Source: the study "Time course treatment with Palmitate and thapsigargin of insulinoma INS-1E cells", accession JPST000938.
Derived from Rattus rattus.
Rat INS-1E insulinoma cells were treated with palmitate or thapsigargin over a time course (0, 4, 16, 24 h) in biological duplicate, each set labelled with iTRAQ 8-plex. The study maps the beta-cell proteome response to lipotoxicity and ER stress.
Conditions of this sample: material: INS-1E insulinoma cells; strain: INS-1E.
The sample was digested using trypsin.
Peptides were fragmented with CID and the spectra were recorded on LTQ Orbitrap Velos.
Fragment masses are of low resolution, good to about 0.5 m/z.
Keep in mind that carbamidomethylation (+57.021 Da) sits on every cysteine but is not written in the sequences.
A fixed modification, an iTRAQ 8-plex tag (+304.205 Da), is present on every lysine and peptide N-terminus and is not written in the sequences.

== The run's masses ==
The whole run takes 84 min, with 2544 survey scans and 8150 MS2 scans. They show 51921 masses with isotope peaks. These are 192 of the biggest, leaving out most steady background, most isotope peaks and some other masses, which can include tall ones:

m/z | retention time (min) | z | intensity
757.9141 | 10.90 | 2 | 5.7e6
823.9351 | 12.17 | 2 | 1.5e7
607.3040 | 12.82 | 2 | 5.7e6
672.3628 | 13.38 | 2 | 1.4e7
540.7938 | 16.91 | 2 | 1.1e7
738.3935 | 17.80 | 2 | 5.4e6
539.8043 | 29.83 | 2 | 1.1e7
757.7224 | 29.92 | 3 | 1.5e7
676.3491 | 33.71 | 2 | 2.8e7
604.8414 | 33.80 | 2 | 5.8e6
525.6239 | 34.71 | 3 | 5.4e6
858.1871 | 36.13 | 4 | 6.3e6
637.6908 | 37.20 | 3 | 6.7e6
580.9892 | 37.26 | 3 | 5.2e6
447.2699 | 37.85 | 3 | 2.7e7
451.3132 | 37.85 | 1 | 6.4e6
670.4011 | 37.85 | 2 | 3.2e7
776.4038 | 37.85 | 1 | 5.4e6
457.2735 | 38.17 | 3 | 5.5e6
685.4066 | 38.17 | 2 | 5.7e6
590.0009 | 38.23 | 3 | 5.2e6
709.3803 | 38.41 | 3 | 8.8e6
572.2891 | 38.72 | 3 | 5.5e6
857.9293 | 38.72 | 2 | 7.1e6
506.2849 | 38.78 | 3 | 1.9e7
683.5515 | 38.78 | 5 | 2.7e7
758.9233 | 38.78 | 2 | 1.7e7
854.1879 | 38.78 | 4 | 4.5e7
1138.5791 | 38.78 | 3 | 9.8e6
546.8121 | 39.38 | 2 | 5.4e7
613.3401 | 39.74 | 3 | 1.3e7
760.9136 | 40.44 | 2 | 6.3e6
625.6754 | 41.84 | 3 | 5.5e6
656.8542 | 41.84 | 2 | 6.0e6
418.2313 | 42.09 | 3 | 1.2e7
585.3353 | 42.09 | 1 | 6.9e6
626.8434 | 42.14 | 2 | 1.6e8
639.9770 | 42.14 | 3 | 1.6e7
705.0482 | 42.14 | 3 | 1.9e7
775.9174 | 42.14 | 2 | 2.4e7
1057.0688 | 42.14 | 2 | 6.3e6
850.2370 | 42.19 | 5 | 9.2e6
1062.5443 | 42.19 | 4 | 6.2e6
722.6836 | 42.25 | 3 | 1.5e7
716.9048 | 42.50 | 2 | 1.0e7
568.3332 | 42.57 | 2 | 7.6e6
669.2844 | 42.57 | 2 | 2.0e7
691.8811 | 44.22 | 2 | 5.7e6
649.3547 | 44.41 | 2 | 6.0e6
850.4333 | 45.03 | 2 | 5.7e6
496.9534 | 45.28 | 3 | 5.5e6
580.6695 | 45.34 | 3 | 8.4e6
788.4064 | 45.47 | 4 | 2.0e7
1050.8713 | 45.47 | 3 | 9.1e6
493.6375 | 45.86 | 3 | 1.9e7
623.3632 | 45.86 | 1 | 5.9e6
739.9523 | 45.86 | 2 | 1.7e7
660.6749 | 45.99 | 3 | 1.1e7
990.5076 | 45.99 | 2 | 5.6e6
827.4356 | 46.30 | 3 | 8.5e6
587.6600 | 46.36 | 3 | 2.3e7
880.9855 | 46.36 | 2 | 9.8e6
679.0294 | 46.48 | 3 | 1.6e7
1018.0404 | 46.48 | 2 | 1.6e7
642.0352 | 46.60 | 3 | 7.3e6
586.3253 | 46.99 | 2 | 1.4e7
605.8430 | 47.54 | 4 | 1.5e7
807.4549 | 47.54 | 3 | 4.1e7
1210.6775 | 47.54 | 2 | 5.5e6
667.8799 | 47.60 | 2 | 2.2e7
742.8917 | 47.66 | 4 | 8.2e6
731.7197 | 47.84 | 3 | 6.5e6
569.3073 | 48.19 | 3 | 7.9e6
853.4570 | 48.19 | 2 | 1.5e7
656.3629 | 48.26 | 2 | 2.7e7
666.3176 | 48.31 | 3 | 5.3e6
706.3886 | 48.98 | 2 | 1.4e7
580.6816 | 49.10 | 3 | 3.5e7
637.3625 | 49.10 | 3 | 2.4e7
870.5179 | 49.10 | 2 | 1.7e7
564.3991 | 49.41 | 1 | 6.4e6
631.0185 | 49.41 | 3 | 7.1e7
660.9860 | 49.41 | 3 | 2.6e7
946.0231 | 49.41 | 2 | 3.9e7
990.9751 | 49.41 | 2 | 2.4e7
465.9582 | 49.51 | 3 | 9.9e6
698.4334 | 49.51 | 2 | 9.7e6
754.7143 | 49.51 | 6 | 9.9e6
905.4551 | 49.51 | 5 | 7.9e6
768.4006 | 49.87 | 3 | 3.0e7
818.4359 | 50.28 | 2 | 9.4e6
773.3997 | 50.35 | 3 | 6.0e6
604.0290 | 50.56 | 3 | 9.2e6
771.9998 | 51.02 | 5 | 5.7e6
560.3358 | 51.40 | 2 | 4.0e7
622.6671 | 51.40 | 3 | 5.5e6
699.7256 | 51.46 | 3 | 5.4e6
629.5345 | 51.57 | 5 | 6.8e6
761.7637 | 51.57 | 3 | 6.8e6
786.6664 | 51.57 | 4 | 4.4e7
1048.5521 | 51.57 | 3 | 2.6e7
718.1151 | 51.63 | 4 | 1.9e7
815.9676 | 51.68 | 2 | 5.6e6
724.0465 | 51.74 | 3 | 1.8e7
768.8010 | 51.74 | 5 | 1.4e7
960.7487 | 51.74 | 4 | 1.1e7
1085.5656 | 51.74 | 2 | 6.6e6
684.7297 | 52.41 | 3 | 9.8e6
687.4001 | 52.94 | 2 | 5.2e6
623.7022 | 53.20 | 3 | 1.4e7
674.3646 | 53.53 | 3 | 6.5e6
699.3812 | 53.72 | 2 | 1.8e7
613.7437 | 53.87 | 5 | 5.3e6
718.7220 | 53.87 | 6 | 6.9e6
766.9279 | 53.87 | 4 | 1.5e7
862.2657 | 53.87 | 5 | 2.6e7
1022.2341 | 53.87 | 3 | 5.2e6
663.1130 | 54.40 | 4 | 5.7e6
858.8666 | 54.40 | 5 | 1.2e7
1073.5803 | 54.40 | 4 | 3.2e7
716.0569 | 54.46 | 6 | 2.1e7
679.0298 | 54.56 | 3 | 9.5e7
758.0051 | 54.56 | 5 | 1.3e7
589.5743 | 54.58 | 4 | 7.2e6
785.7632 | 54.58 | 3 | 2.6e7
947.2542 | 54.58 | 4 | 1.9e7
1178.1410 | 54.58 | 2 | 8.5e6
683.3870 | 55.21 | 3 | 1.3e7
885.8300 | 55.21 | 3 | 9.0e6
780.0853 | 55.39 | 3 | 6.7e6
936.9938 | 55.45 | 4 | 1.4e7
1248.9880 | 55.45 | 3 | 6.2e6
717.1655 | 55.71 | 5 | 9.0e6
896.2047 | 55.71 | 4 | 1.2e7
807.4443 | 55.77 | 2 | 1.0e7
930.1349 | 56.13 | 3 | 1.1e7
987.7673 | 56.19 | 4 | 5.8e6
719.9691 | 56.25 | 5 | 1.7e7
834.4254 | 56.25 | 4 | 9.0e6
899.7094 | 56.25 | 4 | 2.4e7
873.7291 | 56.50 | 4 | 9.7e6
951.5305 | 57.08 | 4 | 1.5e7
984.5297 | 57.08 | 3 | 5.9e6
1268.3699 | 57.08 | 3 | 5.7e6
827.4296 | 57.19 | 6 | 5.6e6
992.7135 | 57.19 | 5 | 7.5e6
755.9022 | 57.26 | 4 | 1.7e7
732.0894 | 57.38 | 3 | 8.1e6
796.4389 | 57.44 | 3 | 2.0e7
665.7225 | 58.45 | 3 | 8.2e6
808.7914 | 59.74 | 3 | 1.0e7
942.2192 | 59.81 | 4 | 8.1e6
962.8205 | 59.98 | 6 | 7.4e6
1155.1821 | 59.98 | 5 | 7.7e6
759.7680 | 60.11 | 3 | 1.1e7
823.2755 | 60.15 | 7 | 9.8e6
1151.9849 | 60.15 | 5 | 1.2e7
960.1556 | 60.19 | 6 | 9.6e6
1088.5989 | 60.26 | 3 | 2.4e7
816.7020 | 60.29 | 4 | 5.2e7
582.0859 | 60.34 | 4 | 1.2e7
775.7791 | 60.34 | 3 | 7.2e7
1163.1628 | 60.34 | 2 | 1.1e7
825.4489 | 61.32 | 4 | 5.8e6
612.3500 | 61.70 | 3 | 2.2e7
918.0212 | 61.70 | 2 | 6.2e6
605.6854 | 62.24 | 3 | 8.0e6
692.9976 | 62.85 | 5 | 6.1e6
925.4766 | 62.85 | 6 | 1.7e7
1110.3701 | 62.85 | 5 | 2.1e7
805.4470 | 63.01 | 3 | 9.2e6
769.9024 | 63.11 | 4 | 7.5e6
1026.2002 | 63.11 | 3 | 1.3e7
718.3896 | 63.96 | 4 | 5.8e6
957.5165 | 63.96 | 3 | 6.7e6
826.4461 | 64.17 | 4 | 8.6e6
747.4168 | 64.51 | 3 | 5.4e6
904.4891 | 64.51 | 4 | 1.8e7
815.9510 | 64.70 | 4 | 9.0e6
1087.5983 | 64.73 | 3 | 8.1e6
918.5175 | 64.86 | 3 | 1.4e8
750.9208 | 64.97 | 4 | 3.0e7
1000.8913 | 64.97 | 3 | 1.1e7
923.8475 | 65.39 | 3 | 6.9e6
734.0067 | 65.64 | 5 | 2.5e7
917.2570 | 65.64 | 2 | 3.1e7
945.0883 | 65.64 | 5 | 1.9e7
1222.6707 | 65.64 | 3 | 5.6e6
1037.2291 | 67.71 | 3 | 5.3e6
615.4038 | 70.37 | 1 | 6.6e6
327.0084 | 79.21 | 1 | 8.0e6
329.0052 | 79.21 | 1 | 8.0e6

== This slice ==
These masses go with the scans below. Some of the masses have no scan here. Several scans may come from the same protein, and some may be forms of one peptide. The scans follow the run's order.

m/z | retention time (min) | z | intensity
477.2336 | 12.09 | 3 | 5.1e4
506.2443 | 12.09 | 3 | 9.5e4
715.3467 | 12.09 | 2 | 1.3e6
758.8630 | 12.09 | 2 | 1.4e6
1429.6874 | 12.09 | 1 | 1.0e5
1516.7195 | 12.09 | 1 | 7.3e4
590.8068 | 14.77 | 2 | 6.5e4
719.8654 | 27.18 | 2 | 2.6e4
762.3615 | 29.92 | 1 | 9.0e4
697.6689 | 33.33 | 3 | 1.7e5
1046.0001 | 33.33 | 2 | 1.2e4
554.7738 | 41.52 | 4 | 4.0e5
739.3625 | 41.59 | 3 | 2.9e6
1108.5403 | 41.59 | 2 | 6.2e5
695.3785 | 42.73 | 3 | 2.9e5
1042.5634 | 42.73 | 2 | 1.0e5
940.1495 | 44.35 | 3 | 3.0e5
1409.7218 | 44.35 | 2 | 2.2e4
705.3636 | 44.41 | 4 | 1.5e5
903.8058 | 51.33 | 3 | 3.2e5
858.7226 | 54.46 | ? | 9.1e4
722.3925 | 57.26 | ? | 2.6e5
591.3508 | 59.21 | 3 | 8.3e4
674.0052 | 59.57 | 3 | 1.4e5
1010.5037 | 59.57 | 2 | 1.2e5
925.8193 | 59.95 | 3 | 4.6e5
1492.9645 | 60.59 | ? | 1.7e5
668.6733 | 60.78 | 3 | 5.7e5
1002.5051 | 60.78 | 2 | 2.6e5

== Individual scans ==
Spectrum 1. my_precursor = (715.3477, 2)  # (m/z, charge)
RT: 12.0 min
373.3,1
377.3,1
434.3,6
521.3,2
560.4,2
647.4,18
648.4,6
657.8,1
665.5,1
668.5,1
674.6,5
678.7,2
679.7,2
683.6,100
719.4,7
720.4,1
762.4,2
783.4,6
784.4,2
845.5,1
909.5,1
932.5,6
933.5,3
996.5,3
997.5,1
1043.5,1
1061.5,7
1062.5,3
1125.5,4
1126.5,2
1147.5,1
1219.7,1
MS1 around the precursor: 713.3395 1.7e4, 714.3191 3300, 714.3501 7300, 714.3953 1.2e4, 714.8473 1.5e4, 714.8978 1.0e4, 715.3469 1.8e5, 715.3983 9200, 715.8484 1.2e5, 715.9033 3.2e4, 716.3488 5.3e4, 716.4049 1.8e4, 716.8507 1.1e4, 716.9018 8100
Assignment: ESM[+15.9949]DSGAGSIR
Match confidence: near certain
From: ATPase inhibitor, mitochondrial (Atp5if1, Q03344, Rattus norvegicus)
Peaks accounted for: 647.4 = y7; 996.5 = y10; 434.3 = b1; 521.3 = b2; 783.4 = b4; 1125.5 = b9-17; 648.4 = y7 isotope; 784.4 = b4 isotope; 997.5 = y10 isotope; 1126.5 = b9-17 isotope

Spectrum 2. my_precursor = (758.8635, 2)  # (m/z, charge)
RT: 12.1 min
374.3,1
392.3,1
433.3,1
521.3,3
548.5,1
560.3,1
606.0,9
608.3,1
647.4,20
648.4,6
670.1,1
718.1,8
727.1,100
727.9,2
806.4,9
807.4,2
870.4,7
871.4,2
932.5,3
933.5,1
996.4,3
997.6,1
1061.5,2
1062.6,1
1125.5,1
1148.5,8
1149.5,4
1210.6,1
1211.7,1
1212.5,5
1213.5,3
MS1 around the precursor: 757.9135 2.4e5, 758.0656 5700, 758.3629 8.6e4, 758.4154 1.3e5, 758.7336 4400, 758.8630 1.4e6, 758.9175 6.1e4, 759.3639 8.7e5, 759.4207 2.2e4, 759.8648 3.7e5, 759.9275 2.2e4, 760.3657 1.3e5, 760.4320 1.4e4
Against scan 1, this peptide measures about 87.03 Da heavier. The two peak together, so the shorter may have broken off the longer in the ion source. The peaks in common include that scan's y7. Moved by the same mass: scan 1's b1 to 521.3 (b2 here), b2 to 608.3 (b3 here), b4 to 870.4 (b5 here).
Assignment: SESM[+15.9949]DSGAGSIR
Match confidence: very likely
From: ATPase inhibitor, mitochondrial (Atp5if1, Q03344, Rattus norvegicus)
Peaks accounted for: 647.4 = y7; 521.3 = b2; 608.3 = b3; 870.4 = b5; 1212.5 = b10-17; 648.4 = y7 isotope; 871.4 = b5 isotope; 1213.5 = b10-17 isotope

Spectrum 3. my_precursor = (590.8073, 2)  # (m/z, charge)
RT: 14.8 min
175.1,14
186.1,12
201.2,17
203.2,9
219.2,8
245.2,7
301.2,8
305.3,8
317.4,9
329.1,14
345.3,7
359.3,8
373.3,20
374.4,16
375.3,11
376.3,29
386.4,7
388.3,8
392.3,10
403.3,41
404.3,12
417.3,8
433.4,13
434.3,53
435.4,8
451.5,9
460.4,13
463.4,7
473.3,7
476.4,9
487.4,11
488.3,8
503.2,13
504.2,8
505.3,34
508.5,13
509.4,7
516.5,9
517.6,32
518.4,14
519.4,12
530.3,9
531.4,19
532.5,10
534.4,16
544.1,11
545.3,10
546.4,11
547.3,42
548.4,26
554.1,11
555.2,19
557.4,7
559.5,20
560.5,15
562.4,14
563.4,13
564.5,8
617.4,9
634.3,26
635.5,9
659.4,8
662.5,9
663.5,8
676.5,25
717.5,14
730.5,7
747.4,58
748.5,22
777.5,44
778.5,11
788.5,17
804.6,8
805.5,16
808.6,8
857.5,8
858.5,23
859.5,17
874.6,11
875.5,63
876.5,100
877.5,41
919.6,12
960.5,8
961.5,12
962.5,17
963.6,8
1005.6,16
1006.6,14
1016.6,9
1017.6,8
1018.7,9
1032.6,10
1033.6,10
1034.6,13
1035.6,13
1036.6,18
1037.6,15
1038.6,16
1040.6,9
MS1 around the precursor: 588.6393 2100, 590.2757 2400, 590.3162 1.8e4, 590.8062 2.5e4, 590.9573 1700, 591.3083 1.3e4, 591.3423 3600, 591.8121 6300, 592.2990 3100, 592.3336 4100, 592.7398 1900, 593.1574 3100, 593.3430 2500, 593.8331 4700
Assignment: EIEENSR
Match confidence: near certain
From: Pyridoxal-dependent decarboxylase domain-containing protein 1 (Pdxdc1, A0A1W2Q6L1, Rattus norvegicus)
Peaks accounted for: 175.1 = y1; 376.3 = y3; 505.3 = y4; 634.3 = y5; 747.4 = y6; 434.3 = b1; 547.3 = b2; 676.5 = b3; 805.5 = b4; 919.6 = b5; 245.2 = y2-17; 359.3 = y3-17; 730.5 = y6-17; 659.4 = b3-17; 435.4 = b1 isotope; 635.5 = y5 isotope; 748.5 = y6 isotope

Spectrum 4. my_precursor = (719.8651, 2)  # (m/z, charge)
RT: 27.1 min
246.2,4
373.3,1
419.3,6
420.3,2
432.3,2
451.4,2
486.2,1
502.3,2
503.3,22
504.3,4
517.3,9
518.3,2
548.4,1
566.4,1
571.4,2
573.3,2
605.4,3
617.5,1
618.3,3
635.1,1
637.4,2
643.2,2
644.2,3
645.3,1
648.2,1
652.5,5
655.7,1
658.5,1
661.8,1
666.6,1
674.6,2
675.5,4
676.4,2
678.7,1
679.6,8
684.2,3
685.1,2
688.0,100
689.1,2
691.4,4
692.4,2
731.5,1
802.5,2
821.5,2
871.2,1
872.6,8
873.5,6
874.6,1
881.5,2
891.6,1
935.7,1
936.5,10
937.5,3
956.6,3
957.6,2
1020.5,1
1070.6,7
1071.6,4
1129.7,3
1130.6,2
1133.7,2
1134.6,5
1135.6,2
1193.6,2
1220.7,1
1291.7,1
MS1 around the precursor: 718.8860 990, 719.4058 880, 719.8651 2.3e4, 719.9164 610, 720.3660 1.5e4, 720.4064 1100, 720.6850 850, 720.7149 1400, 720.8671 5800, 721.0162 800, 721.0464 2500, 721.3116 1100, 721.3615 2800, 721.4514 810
Assignment: NM[+15.9949]AALDAADRA
Match confidence: near certain
From: CDP-diacylglycerol--inositol 3-phosphatidyltransferase (Cdipt, P70500, Rattus norvegicus)
Peaks accounted for: 246.2 = y2; 432.3 = y4; 503.3 = y5; 618.3 = y6; 802.5 = y8; 419.3 = b1; 936.5 = b6; 1193.6 = b9; 691.4 = b4-17; 420.3 = b1 isotope; 504.3 = y5 isotope; 692.4 = b4-17 isotope; 937.5 = b6 isotope

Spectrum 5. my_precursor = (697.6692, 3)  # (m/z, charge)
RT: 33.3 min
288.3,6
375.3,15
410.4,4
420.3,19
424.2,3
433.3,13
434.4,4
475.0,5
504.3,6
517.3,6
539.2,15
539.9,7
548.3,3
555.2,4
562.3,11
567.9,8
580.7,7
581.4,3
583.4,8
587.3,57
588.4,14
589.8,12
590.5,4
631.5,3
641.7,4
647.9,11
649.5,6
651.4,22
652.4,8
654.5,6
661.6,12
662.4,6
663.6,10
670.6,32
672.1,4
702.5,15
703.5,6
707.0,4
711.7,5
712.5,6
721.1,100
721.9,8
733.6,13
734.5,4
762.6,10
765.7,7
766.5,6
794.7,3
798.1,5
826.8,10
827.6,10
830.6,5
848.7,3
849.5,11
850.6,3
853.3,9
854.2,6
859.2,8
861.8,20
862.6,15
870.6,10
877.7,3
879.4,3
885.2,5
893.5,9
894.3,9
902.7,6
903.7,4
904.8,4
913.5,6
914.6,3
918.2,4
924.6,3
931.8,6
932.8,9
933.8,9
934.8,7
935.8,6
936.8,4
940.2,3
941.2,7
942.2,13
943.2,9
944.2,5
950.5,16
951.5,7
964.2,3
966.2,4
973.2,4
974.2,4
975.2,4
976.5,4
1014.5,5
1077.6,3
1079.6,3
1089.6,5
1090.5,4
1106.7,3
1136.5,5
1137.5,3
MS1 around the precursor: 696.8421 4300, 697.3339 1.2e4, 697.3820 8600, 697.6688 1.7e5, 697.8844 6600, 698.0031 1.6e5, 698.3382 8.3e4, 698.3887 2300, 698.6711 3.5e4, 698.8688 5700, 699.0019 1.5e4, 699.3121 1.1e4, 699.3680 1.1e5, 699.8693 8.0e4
Assignment: QERETETFDM[+15.9949]ESLR
Match confidence: near certain
From: Serine/threonine-protein kinase TAO3 (Taok3, Q53UA7, Rattus norvegicus)
Peaks accounted for: 288.3 = y2; 375.3 = y3; 504.3 = y4; 651.4 = y5; 913.5 = y7; 1014.5 = y8; 433.3 = b1; 562.3 = b2; 1077.6 = b6; 589.8 = b7^2; 663.6 = b8^2; 721.1 = b9^2; 893.5 = b12-18^2; 434.4 = b1 isotope; 652.4 = y5 isotope; 914.6 = y7 isotope

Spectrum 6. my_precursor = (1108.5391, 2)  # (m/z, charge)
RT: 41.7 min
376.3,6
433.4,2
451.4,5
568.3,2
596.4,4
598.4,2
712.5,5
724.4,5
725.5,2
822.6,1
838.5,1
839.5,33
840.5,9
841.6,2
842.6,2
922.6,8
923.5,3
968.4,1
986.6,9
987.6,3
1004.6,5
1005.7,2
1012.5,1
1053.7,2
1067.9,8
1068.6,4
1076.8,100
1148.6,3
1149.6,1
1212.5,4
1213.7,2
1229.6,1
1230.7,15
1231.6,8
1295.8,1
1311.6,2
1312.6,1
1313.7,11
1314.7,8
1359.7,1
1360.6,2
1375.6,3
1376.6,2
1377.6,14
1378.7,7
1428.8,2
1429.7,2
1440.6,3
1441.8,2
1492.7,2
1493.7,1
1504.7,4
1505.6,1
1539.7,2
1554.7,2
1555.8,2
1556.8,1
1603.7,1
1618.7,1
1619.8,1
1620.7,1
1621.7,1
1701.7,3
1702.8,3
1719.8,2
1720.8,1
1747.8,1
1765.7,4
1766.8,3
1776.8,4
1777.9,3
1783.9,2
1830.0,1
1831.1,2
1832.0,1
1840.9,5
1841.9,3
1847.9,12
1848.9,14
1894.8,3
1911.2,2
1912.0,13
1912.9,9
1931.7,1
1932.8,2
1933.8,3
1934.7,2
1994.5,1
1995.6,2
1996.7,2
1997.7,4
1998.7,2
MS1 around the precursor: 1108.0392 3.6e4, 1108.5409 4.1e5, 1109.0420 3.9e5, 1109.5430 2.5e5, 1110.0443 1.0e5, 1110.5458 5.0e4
Assignment: AGYQDM[+15.9949]PEYENFK
Match confidence: near certain
From: Protein transport protein SEC23 (Sec23b, A0A8I5ZKS5, Rattus norvegicus)
Peaks accounted for: 451.4 = y1; 598.4 = y2; 712.5 = y3; 1004.6 = y5; 1230.7 = y7; 1377.6 = y8; 1783.9 = y11; 1840.9 = y12; 376.3 = b1; 596.4 = b3; 724.4 = b4; 839.5 = b5; 1212.5 = b8; 1375.6 = b9; 1504.7 = b10; 1765.7 = b12; 1747.8 = b12-18; 568.3 = a3; 986.6 = b6 or y5-18; 725.5 = b4 isotope; 840.5 = b5 isotope; 1005.7 = y5 isotope; 1231.6 = y7 isotope; 1376.6 = b9 isotope; 1378.7 = y8 isotope; 1505.6 = b10 isotope; 1841.9 = y12 isotope

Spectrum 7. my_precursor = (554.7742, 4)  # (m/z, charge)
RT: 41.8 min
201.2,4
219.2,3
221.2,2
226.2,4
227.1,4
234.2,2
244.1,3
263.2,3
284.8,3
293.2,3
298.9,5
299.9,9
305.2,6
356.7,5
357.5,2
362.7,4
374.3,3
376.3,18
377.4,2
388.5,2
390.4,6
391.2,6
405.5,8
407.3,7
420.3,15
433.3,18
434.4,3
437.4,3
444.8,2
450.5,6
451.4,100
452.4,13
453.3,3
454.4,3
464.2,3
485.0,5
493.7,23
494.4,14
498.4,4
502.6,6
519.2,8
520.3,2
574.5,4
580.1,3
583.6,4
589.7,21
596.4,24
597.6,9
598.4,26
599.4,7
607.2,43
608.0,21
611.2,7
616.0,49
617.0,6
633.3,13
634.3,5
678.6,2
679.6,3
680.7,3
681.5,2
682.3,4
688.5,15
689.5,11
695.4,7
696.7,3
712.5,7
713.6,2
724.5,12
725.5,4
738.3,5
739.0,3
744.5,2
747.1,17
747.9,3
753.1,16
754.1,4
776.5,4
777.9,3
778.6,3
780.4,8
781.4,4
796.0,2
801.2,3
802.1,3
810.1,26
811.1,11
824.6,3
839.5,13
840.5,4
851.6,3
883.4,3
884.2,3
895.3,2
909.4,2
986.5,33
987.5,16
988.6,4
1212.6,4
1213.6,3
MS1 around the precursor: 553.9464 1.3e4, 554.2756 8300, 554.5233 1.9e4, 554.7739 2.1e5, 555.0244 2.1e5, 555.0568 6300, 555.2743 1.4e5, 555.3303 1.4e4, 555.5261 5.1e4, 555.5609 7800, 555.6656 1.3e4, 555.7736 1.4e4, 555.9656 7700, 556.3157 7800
Same neutral mass as scan 6, at another charge and at about the same time. The peaks in common include scan 6's b1, b3, b4, b5, b8, y1, y2 and y3.
Assignment: AGYQDM[+15.9949]PEYENFK
Match confidence: near certain
From: Protein transport protein SEC23 (Sec23b, A0A8I5ZKS5, Rattus norvegicus)
Peaks accounted for: 451.4 = y1; 598.4 = y2; 299.9 = y2^2; 712.5 = y3; 616.0 = y7^2; 747.1 = y9^2; 376.3 = b1; 433.3 = b2; 596.4 = b3; 724.5 = b4; 839.5 = b5; 420.3 = b5^2; 986.5 = b6; 493.7 = b6^2; 1212.6 = b8; 607.2 = b8^2; 688.5 = b9^2; 753.1 = b10^2; 810.1 = b11^2; 695.4 = y3-17; 377.4 = b1 isotope; 452.4 = y1 isotope; 597.6 = b3 isotope; 599.4 = y2 isotope; 713.6 = y3 isotope; 725.5 = b4 isotope; 840.5 = b5 isotope; 987.5 = b6 isotope

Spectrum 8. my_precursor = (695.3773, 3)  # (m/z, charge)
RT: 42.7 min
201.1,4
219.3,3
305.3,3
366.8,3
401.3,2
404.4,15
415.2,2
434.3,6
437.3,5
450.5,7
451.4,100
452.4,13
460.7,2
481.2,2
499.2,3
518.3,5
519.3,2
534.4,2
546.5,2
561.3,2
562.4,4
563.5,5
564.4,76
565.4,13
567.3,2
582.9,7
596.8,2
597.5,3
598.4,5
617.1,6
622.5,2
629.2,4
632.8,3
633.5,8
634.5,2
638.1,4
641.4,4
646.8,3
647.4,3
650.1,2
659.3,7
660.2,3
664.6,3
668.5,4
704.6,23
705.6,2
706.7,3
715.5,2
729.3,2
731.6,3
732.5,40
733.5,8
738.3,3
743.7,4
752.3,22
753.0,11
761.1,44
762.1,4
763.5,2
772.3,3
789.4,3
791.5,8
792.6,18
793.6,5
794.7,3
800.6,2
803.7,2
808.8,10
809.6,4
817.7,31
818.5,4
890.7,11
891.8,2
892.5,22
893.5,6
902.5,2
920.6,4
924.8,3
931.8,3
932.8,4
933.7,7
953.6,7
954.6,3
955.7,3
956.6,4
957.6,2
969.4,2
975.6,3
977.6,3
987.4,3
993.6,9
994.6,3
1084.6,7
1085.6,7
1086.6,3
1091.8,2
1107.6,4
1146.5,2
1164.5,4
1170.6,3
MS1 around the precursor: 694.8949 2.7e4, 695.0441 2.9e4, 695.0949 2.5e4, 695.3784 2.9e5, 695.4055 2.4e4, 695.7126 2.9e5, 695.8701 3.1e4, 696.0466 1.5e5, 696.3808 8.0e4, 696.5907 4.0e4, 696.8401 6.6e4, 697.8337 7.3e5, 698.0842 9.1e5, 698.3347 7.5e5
Assignment: VNDVCTNGQDLIK
Match confidence: near certain
From: Spectrin alpha chain, non-erythrocytic 1 (Sptan1, P16086, Rattus norvegicus)
Peaks accounted for: 451.4 = y1; 564.4 = y2; 792.6 = y4; 920.6 = y5; 977.6 = y6; 1091.8 = y7; 404.4 = b1; 518.3 = b2; 633.5 = b3; 732.5 = b4; 892.5 = b5; 993.6 = b6; 1107.6 = b7; 1164.5 = b8; 704.6 = b10^2; 761.1 = b11^2; 817.7 = b12^2; 715.5 = b4-17; 752.3 = b11-18^2; 808.8 = b12-18^2; 452.4 = y1 isotope; 519.3 = b2 isotope; 565.4 = y2 isotope; 634.5 = b3 isotope; 733.5 = b4 isotope; 793.6 = y4 isotope; 893.5 = b5 isotope; 994.6 = b6 isotope

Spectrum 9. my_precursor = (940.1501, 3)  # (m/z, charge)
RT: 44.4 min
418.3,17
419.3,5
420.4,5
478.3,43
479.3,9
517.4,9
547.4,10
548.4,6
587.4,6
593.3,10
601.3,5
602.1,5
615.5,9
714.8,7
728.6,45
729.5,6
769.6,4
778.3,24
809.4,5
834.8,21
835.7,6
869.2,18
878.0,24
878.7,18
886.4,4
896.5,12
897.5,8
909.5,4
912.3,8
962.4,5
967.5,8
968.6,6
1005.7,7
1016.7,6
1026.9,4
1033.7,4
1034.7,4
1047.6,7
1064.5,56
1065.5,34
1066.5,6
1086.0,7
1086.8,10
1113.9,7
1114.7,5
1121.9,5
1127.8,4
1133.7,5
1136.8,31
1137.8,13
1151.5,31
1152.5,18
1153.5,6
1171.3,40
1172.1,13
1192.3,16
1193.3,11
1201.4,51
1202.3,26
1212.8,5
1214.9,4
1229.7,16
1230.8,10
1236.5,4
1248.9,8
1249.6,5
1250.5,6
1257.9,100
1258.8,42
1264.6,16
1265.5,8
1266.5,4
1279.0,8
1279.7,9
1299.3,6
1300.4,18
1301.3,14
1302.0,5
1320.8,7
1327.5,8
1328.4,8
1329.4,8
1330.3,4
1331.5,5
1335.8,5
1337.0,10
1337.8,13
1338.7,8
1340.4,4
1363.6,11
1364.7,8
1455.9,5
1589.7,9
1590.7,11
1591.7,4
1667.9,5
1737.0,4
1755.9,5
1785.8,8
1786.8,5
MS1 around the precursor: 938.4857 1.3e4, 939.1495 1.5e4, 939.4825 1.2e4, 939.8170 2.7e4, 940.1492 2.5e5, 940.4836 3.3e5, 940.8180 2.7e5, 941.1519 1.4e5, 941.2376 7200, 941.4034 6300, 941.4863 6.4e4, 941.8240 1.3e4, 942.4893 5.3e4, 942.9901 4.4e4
Assignment: LETTQRPVPEVLSPASSEDSESR
Match confidence: near certain
From: Kinesin-like protein KIF1A (Kif1a, F1M4A4, Rattus norvegicus)
Peaks accounted for: 478.3 = y4; 593.3 = y5; 809.4 = y7; 896.5 = y8; 967.5 = y9; 1064.5 = y10; 1151.5 = y11; 1264.6 = y12; 1363.6 = y13; 1589.7 = y15; 1785.8 = y17; 1086.0 = y20^2; 1136.8 = y21^2; 1201.4 = y22^2; 418.3 = b1; 547.4 = b2; 1033.7 = b6; 517.4 = b6^2; 1229.7 = b8; 615.5 = b8^2; 1455.9 = b10; 728.6 = b10^2; 778.3 = b11^2; 1667.9 = b12; 834.8 = b12^2; 878.0 = b13^2; 1113.9 = b18^2; 1171.3 = b19^2; 1214.9 = b20^2; 1192.3 = y22-18^2; 1016.7 = b6-17; 1212.8 = b8-17; 869.2 = b13-18^2; 419.3 = b1 isotope; 479.3 = y4 isotope; 897.5 = y8 isotope; 968.6 = y9 isotope; 1065.5 = y10 isotope; 1152.5 = y11 isotope; 1230.8 = b8 isotope; 1265.5 = y12 isotope; 1364.7 = y13 isotope; 1590.7 = y15 isotope; 1786.8 = y17 isotope

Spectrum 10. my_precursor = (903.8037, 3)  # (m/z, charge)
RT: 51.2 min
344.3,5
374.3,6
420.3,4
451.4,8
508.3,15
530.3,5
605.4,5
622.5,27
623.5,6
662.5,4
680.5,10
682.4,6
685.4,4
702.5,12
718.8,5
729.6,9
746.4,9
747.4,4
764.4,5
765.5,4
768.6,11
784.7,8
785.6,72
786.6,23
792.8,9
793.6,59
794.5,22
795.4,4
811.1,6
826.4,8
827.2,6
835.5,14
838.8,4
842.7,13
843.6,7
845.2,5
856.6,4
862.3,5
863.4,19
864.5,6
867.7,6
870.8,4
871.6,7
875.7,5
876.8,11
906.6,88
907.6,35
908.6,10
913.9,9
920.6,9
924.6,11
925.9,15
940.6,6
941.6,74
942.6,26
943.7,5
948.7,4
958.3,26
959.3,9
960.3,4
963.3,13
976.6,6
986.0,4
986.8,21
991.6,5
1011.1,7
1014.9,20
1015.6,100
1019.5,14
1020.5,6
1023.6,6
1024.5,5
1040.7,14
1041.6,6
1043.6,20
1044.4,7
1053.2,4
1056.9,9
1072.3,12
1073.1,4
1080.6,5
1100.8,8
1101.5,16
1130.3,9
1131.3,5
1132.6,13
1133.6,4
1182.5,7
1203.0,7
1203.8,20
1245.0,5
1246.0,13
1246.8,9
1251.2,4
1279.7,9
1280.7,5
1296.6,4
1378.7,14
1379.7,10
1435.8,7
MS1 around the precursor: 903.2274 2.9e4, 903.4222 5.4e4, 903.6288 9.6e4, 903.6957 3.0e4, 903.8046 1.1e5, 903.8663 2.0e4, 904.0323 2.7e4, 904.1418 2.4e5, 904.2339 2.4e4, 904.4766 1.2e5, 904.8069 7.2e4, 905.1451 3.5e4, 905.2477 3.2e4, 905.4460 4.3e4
Assignment: DM[+15.9949]IILPEMVGSM[+31.9898]VGVYNGK
Match confidence: toss-up
Alternatives: DM[+15.9949]IILPEM[+31.9898]VGSMVGVYNGK, long shot
From: Small ribosomal subunit protein uS19 (Rps15, P62845, Rattus norvegicus)
Fragments explained for the leading candidate: 451.4 = y1; 508.3 = y2; 622.5 = y3; 785.6 = y4; 941.6 = y6; 1040.7 = y7; 1203.8 = y8; 1015.6 = y16^2; 1072.3 = y17^2; 420.3 = b1; 680.5 = b3; 793.6 = b4; 906.6 = b5; 1132.6 = b7; 835.5 = b12^2; 913.9 = b14^2; 963.3 = b15^2; 1130.3 = b18^2; 605.4 = y3-17; 768.6 = y4-17; 924.6 = y6-17; 662.5 = b3-18; 623.5 = y3 isotope; 786.6 = y4 isotope; 794.5 = b4 isotope; 907.6 = b5 isotope; 942.6 = y6 isotope; 1041.6 = y7 isotope; 1133.6 = b7 isotope

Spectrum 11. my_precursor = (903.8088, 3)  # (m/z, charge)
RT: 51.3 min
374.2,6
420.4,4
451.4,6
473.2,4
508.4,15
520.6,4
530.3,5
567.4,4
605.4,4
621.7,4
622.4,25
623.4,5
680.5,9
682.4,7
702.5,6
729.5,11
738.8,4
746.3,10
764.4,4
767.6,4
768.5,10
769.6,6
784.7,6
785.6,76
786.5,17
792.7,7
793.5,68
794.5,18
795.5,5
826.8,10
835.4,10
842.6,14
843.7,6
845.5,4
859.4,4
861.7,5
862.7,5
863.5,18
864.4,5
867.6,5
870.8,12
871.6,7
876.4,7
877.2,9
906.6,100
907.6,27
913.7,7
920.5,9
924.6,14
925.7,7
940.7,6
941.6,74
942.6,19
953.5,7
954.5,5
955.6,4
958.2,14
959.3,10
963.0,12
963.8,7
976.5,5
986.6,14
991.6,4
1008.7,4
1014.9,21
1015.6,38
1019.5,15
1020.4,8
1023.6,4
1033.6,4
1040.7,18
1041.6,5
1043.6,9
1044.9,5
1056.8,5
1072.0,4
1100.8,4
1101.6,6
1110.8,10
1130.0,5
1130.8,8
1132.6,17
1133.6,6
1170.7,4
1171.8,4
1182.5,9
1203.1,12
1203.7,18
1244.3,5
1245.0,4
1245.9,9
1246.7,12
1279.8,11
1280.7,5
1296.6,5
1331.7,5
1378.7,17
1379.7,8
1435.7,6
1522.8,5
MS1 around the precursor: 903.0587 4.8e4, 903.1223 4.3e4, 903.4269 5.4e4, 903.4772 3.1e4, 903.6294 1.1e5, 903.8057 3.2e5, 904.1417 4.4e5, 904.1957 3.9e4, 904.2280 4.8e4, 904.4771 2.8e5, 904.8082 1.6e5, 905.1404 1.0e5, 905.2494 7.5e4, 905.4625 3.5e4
Assignment: DM[+31.9898]IILPEMVGSM[+15.9949]VGVYNGK
Match confidence: likely
Alternatives: DMIILPEM[+31.9898]VGSM[+15.9949]VGVYNGK, long shot
From: Small ribosomal subunit protein uS19 (Rps15, P62845, Rattus norvegicus)
Fragments explained for the leading candidate: 451.4 = y1; 508.4 = y2; 622.4 = y3; 785.6 = y4; 941.6 = y6; 1040.7 = y7; 1331.7 = y10; 420.4 = b1; 1279.8 = b8; 1378.7 = b9; 1522.8 = b11; 835.4 = b12^2; 963.0 = b15^2; 1101.6 = b17^2; 605.4 = y3-17; 768.5 = y4-17; 924.6 = y6-17; 1023.6 = y7-17; 1170.7 = y8-17; 623.4 = y3 isotope; 769.6 = y4-17 isotope; 786.5 = y4 isotope; 925.7 = y6-17 isotope; 942.6 = y6 isotope; 1041.6 = y7 isotope; 1171.8 = y8-17 isotope; 1280.7 = b8 isotope; 1379.7 = b9 isotope

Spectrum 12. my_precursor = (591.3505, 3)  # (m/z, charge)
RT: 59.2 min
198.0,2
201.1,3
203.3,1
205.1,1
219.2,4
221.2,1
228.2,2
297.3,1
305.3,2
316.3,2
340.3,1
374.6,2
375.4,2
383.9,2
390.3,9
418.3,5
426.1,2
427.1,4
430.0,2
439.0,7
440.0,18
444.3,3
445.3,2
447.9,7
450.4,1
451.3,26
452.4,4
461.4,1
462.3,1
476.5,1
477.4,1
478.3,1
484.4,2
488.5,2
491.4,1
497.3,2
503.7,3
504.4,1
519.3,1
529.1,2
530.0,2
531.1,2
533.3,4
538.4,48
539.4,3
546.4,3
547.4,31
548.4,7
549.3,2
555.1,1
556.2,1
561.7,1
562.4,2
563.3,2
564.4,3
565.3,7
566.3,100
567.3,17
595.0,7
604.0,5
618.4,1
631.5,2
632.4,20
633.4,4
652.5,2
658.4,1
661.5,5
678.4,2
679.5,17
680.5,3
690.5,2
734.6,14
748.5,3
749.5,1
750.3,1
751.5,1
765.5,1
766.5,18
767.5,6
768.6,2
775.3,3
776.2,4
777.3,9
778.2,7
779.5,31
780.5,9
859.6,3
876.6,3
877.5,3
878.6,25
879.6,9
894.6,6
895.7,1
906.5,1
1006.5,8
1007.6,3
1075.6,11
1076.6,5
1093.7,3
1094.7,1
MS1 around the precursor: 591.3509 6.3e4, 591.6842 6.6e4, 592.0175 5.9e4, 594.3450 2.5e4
Assignment: IDVFVQSLDK
Match confidence: near certain
From: O-phosphoseryl-tRNA(Sec) selenium transferase (Sepsecs, A6IJH3, Rattus norvegicus)
Peaks accounted for: 451.3 = y1; 566.3 = y2; 679.5 = y3; 766.5 = y4; 894.6 = y5; 447.9 = y5^2; 497.3 = y6^2; 418.3 = b1; 632.4 = b3; 779.5 = b4; 878.6 = b5; 440.0 = b5^2; 1006.5 = b6; 1093.7 = b7; 547.4 = b7^2; 604.0 = b8^2; 748.5 = y4-18; 876.6 = y5-18; 1075.6 = b7-18; 538.4 = b7-18^2; 390.3 = a1; 452.4 = y1 isotope; 567.3 = y2 isotope; 633.4 = b3 isotope; 680.5 = y3 isotope; 749.5 = y4-18 isotope; 767.5 = y4 isotope; 780.5 = b4 isotope; 879.6 = b5 isotope; 895.7 = y5 isotope; 1007.6 = b6 isotope; 1094.7 = b7 isotope

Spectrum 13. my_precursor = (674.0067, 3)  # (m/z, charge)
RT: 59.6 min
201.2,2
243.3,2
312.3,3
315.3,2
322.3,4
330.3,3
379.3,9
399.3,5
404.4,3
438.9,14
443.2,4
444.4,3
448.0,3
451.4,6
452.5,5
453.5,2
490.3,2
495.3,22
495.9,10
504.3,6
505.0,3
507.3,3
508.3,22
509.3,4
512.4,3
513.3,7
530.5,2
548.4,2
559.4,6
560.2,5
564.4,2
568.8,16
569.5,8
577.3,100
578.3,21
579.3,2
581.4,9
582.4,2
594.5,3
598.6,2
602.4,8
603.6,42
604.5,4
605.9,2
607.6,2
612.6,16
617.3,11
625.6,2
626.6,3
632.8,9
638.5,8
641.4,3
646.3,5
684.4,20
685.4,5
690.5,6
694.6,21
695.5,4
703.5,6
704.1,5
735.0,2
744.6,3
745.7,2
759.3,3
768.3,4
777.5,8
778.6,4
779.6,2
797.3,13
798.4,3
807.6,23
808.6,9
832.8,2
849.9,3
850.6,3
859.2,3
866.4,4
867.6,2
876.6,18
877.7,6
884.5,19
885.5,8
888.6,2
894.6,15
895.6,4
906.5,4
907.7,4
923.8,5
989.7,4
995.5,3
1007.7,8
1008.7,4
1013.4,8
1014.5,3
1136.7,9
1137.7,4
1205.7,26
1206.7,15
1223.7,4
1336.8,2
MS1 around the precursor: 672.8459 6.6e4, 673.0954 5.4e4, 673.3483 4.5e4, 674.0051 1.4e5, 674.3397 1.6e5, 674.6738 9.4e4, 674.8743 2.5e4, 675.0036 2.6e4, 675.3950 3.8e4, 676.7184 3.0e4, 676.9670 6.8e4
Assignment: FEILSLESLCEGM[+31.9898]R
Match confidence: very likely
From: Protein RRP5 homolog (Pdcd11, D3ZNI3, Rattus norvegicus)
Peaks accounted for: 684.4 = y5; 797.3 = y6; 884.5 = y7; 1013.4 = y8; 581.4 = b2; 694.6 = b3; 807.6 = b4; 894.6 = b5; 1007.7 = b6; 1136.7 = b7; 568.8 = b7^2; 1223.7 = b8; 612.6 = b8^2; 1336.8 = b9; 995.5 = y8-18; 876.6 = b5-18; 989.7 = b6-18; 1205.7 = b8-18; 603.6 = b8-18^2; 582.4 = b2 isotope; 685.4 = y5 isotope; 695.5 = b3 isotope; 798.4 = y6 isotope; 808.6 = b4 isotope; 877.7 = b5-18 isotope; 885.5 = y7 isotope; 895.6 = b5 isotope; 1008.7 = b6 isotope; 1014.5 = y8 isotope; 1137.7 = b7 isotope; 1206.7 = b8-18 isotope

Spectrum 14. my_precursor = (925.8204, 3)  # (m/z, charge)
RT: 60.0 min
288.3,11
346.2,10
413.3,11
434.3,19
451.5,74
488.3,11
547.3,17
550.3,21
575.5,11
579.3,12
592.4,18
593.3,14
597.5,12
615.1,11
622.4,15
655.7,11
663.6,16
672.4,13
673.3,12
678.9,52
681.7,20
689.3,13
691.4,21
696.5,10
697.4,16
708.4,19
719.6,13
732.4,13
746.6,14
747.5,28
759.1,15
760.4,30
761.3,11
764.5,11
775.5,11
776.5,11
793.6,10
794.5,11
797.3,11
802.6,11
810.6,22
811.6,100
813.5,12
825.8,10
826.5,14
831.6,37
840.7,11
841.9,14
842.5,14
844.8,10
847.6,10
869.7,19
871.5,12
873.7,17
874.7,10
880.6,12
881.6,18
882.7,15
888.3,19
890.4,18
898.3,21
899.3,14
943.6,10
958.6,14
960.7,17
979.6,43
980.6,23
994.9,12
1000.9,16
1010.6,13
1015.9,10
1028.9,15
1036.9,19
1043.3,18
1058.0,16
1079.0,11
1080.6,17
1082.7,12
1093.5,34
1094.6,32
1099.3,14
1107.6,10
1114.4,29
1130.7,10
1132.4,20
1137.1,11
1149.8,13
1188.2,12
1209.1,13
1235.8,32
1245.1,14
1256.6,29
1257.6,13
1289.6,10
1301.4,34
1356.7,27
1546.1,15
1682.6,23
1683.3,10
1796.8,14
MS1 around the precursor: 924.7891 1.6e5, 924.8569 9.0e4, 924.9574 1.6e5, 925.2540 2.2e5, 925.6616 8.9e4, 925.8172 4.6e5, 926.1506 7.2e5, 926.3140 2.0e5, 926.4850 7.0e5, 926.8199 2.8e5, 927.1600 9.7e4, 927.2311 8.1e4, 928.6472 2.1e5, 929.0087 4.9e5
Assignment: EIVTPDGLNLYYNPYTGCIIR
Match confidence: very likely
From: SNF2 histone linker PHD RING helicase (Shprh, A0A8I6A1C4, Rattus norvegicus)
Peaks accounted for: 288.3 = y2; 979.6 = y8; 1093.5 = y9; 1256.6 = y10; 880.6 = y14^2; 434.3 = b1; 547.3 = b2; 747.5 = b4; 1356.7 = b10; 678.9 = b10^2; 760.4 = b11^2; 841.9 = b12^2; 1796.8 = b13; 1188.2 = b18^2; 1301.4 = b20^2; 826.5 = b5-18; 1099.3 = b17-18^2; 1235.8 = b19-18^2; 980.6 = y8 isotope; 1257.6 = y10 isotope

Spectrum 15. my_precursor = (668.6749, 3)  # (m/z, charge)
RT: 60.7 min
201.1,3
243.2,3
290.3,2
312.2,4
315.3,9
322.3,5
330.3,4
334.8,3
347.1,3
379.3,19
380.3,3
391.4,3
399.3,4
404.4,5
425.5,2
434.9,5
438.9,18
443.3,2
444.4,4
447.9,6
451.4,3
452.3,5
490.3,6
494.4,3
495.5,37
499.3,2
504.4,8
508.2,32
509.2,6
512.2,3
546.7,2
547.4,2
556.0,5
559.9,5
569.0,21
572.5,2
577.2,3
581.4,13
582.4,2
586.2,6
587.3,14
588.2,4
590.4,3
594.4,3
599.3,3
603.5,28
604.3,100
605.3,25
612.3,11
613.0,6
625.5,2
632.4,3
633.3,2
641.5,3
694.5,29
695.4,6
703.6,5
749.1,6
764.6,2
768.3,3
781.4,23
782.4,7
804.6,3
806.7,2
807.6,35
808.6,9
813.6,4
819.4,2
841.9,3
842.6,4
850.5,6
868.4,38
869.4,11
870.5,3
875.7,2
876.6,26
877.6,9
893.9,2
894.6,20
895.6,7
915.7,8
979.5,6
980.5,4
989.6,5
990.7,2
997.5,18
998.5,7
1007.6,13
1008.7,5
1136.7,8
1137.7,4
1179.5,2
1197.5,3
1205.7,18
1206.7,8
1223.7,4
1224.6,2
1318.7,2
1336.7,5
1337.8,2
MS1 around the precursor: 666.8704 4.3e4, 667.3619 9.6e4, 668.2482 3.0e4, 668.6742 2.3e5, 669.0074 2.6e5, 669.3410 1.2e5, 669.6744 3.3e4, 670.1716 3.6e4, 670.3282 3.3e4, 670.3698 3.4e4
Compared with scan 13, this peptide measures about 16.00 Da lighter. Recurring here: scan 13's b4, b5, b6, b7, b7^2, b8, b8^2 and b9. Shifted by that mass: that scan's y6 to 781.4, y7 to 868.4, y8 to 997.5.
Assignment: FEILSLESLCEGM[+15.9949]R
Match confidence: near certain
From: Protein RRP5 homolog (Pdcd11, D3ZNI3, Rattus norvegicus)
Peaks accounted for: 322.3 = y2; 379.3 = y3; 508.2 = y4; 781.4 = y6; 868.4 = y7; 434.9 = y7^2; 997.5 = y8; 556.0 = y9^2; 1197.5 = y10; 599.3 = y10^2; 452.3 = b1; 581.4 = b2; 694.5 = b3; 807.6 = b4; 894.6 = b5; 1007.6 = b6; 1136.7 = b7; 569.0 = b7^2; 1223.7 = b8; 612.3 = b8^2; 1336.7 = b9; 749.1 = b10^2; 813.6 = b11^2; 915.7 = b13^2; 979.5 = y8-18; 876.6 = b5-18; 989.6 = b6-18; 1205.7 = b8-18; 603.5 = b8-18^2; 380.3 = y3 isotope; 509.2 = y4 isotope; 582.4 = b2 isotope; 695.4 = b3 isotope; 782.4 = y6 isotope; 808.6 = b4 isotope; 869.4 = y7 isotope; 877.6 = b5-18 isotope; 895.6 = b5 isotope; 980.5 = y8-18 isotope; 990.7 = b6-18 isotope; 998.5 = y8 isotope; 1008.7 = b6 isotope; 1137.7 = b7 isotope; 1206.7 = b8-18 isotope; 1224.6 = b8 isotope; 1337.8 = b9 isotope

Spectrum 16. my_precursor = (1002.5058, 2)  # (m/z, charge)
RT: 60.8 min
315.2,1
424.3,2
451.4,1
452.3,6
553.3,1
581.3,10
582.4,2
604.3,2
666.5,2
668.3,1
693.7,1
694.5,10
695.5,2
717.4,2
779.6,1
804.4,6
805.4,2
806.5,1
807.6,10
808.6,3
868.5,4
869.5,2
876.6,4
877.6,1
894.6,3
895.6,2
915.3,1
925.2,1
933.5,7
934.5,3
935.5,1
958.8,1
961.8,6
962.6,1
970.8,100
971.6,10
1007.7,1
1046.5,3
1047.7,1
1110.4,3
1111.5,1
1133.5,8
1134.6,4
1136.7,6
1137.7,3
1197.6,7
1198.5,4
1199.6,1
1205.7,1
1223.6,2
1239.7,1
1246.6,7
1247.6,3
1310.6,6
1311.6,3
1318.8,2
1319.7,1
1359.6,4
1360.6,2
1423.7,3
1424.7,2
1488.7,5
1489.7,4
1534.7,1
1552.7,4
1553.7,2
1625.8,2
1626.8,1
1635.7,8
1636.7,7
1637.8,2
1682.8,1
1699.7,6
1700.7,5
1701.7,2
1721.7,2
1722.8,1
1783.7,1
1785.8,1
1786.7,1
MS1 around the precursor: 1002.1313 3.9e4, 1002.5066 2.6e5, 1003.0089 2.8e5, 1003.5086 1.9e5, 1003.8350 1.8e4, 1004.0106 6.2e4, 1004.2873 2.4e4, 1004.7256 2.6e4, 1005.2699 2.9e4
The same neutral mass as scan 15, at another charge and at about the same time. Recurring here: scan 15's b1, b2, b3, b4, b5, b7, y7 and y10.
Assignment: FEILSLESLCEGM[+15.9949]R
Match confidence: near certain
From: Protein RRP5 homolog (Pdcd11, D3ZNI3, Rattus norvegicus)
Peaks accounted for: 868.5 = y7; 1110.4 = y9; 1197.6 = y10; 1310.6 = y11; 1423.7 = y12; 1552.7 = y13; 452.3 = b1; 581.3 = b2; 694.5 = b3; 807.6 = b4; 894.6 = b5; 1136.7 = b7; 1625.8 = b11; 876.6 = b5-18; 1318.8 = b9-18; 666.5 = a3; 582.4 = b2 isotope; 695.5 = b3 isotope; 808.6 = b4 isotope; 869.5 = y7 isotope; 877.6 = b5-18 isotope; 895.6 = b5 isotope; 1111.5 = y9 isotope; 1137.7 = b7 isotope; 1198.5 = y10 isotope; 1311.6 = y11 isotope; 1319.7 = b9-18 isotope; 1424.7 = y12 isotope; 1553.7 = y13 isotope; 1626.8 = b11 isotope

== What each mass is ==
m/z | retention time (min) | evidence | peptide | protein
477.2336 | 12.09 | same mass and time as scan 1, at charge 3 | ESM[+15.9949]DSGAGSIR | Atp5if1
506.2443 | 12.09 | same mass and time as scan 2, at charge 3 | SESM[+15.9949]DSGAGSIR | Atp5if1
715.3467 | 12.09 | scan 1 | ESM[+15.9949]DSGAGSIR | Atp5if1
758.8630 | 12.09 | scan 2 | SESM[+15.9949]DSGAGSIR | Atp5if1
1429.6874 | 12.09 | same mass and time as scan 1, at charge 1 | ESM[+15.9949]DSGAGSIR | Atp5if1
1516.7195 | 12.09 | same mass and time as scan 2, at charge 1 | SESM[+15.9949]DSGAGSIR | Atp5if1
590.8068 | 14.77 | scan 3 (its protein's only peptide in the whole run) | EIEENSR | Pdxdc1 (rests on one peptide)
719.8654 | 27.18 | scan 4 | NM[+15.9949]AALDAADRA | Cdipt
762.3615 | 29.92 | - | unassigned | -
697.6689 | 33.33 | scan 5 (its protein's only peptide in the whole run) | QERETETFDM[+15.9949]ESLR | Taok3 (rests on one peptide)
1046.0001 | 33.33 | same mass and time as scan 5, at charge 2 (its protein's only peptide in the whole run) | QERETETFDM[+15.9949]ESLR | Taok3 (rests on one peptide)
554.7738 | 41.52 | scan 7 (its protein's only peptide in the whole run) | AGYQDM[+15.9949]PEYENFK | Sec23b (rests on one peptide)
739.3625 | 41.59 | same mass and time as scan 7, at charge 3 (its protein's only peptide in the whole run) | AGYQDM[+15.9949]PEYENFK | Sec23b (rests on one peptide)
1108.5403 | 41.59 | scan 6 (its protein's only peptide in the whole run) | AGYQDM[+15.9949]PEYENFK | Sec23b (rests on one peptide)
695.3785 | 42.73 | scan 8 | VNDVCTNGQDLIK | Sptan1
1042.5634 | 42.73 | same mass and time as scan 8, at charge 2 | VNDVCTNGQDLIK | Sptan1
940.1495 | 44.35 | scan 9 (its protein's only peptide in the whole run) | LETTQRPVPEVLSPASSEDSESR | Kif1a (rests on one peptide)
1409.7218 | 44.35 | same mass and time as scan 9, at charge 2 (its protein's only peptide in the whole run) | LETTQRPVPEVLSPASSEDSESR | Kif1a (rests on one peptide)
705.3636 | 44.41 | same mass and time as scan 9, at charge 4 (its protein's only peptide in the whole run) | LETTQRPVPEVLSPASSEDSESR | Kif1a (rests on one peptide)
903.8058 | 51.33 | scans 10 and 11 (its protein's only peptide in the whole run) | DM[+31.9898]IILPEMVGSM[+15.9949]VGVYNGK (site uncertain) | Rps15 (rests on one peptide)
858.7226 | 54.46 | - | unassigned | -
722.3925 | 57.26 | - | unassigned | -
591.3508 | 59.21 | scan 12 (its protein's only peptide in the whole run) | IDVFVQSLDK | Sepsecs (rests on one peptide)
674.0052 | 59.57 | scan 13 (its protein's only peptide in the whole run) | FEILSLESLCEGM[+31.9898]R | Pdcd11 (rests on one peptide)
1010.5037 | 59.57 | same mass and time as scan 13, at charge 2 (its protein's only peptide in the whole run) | FEILSLESLCEGM[+31.9898]R | Pdcd11 (rests on one peptide)
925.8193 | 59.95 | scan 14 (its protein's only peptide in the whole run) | EIVTPDGLNLYYNPYTGCIIR | Shprh (rests on one peptide)
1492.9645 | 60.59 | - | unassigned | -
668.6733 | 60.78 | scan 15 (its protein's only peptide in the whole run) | FEILSLESLCEGM[+15.9949]R | Pdcd11 (rests on one peptide)
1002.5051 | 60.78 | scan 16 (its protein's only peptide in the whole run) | FEILSLESLCEGM[+15.9949]R | Pdcd11 (rests on one peptide)

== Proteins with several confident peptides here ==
- Scans 1 and 2: 2 peptides of ATPase inhibitor, mitochondrial (Atp5if1, Q03344, Rattus norvegicus). These scans cover residues 30-41 of its 107 residues.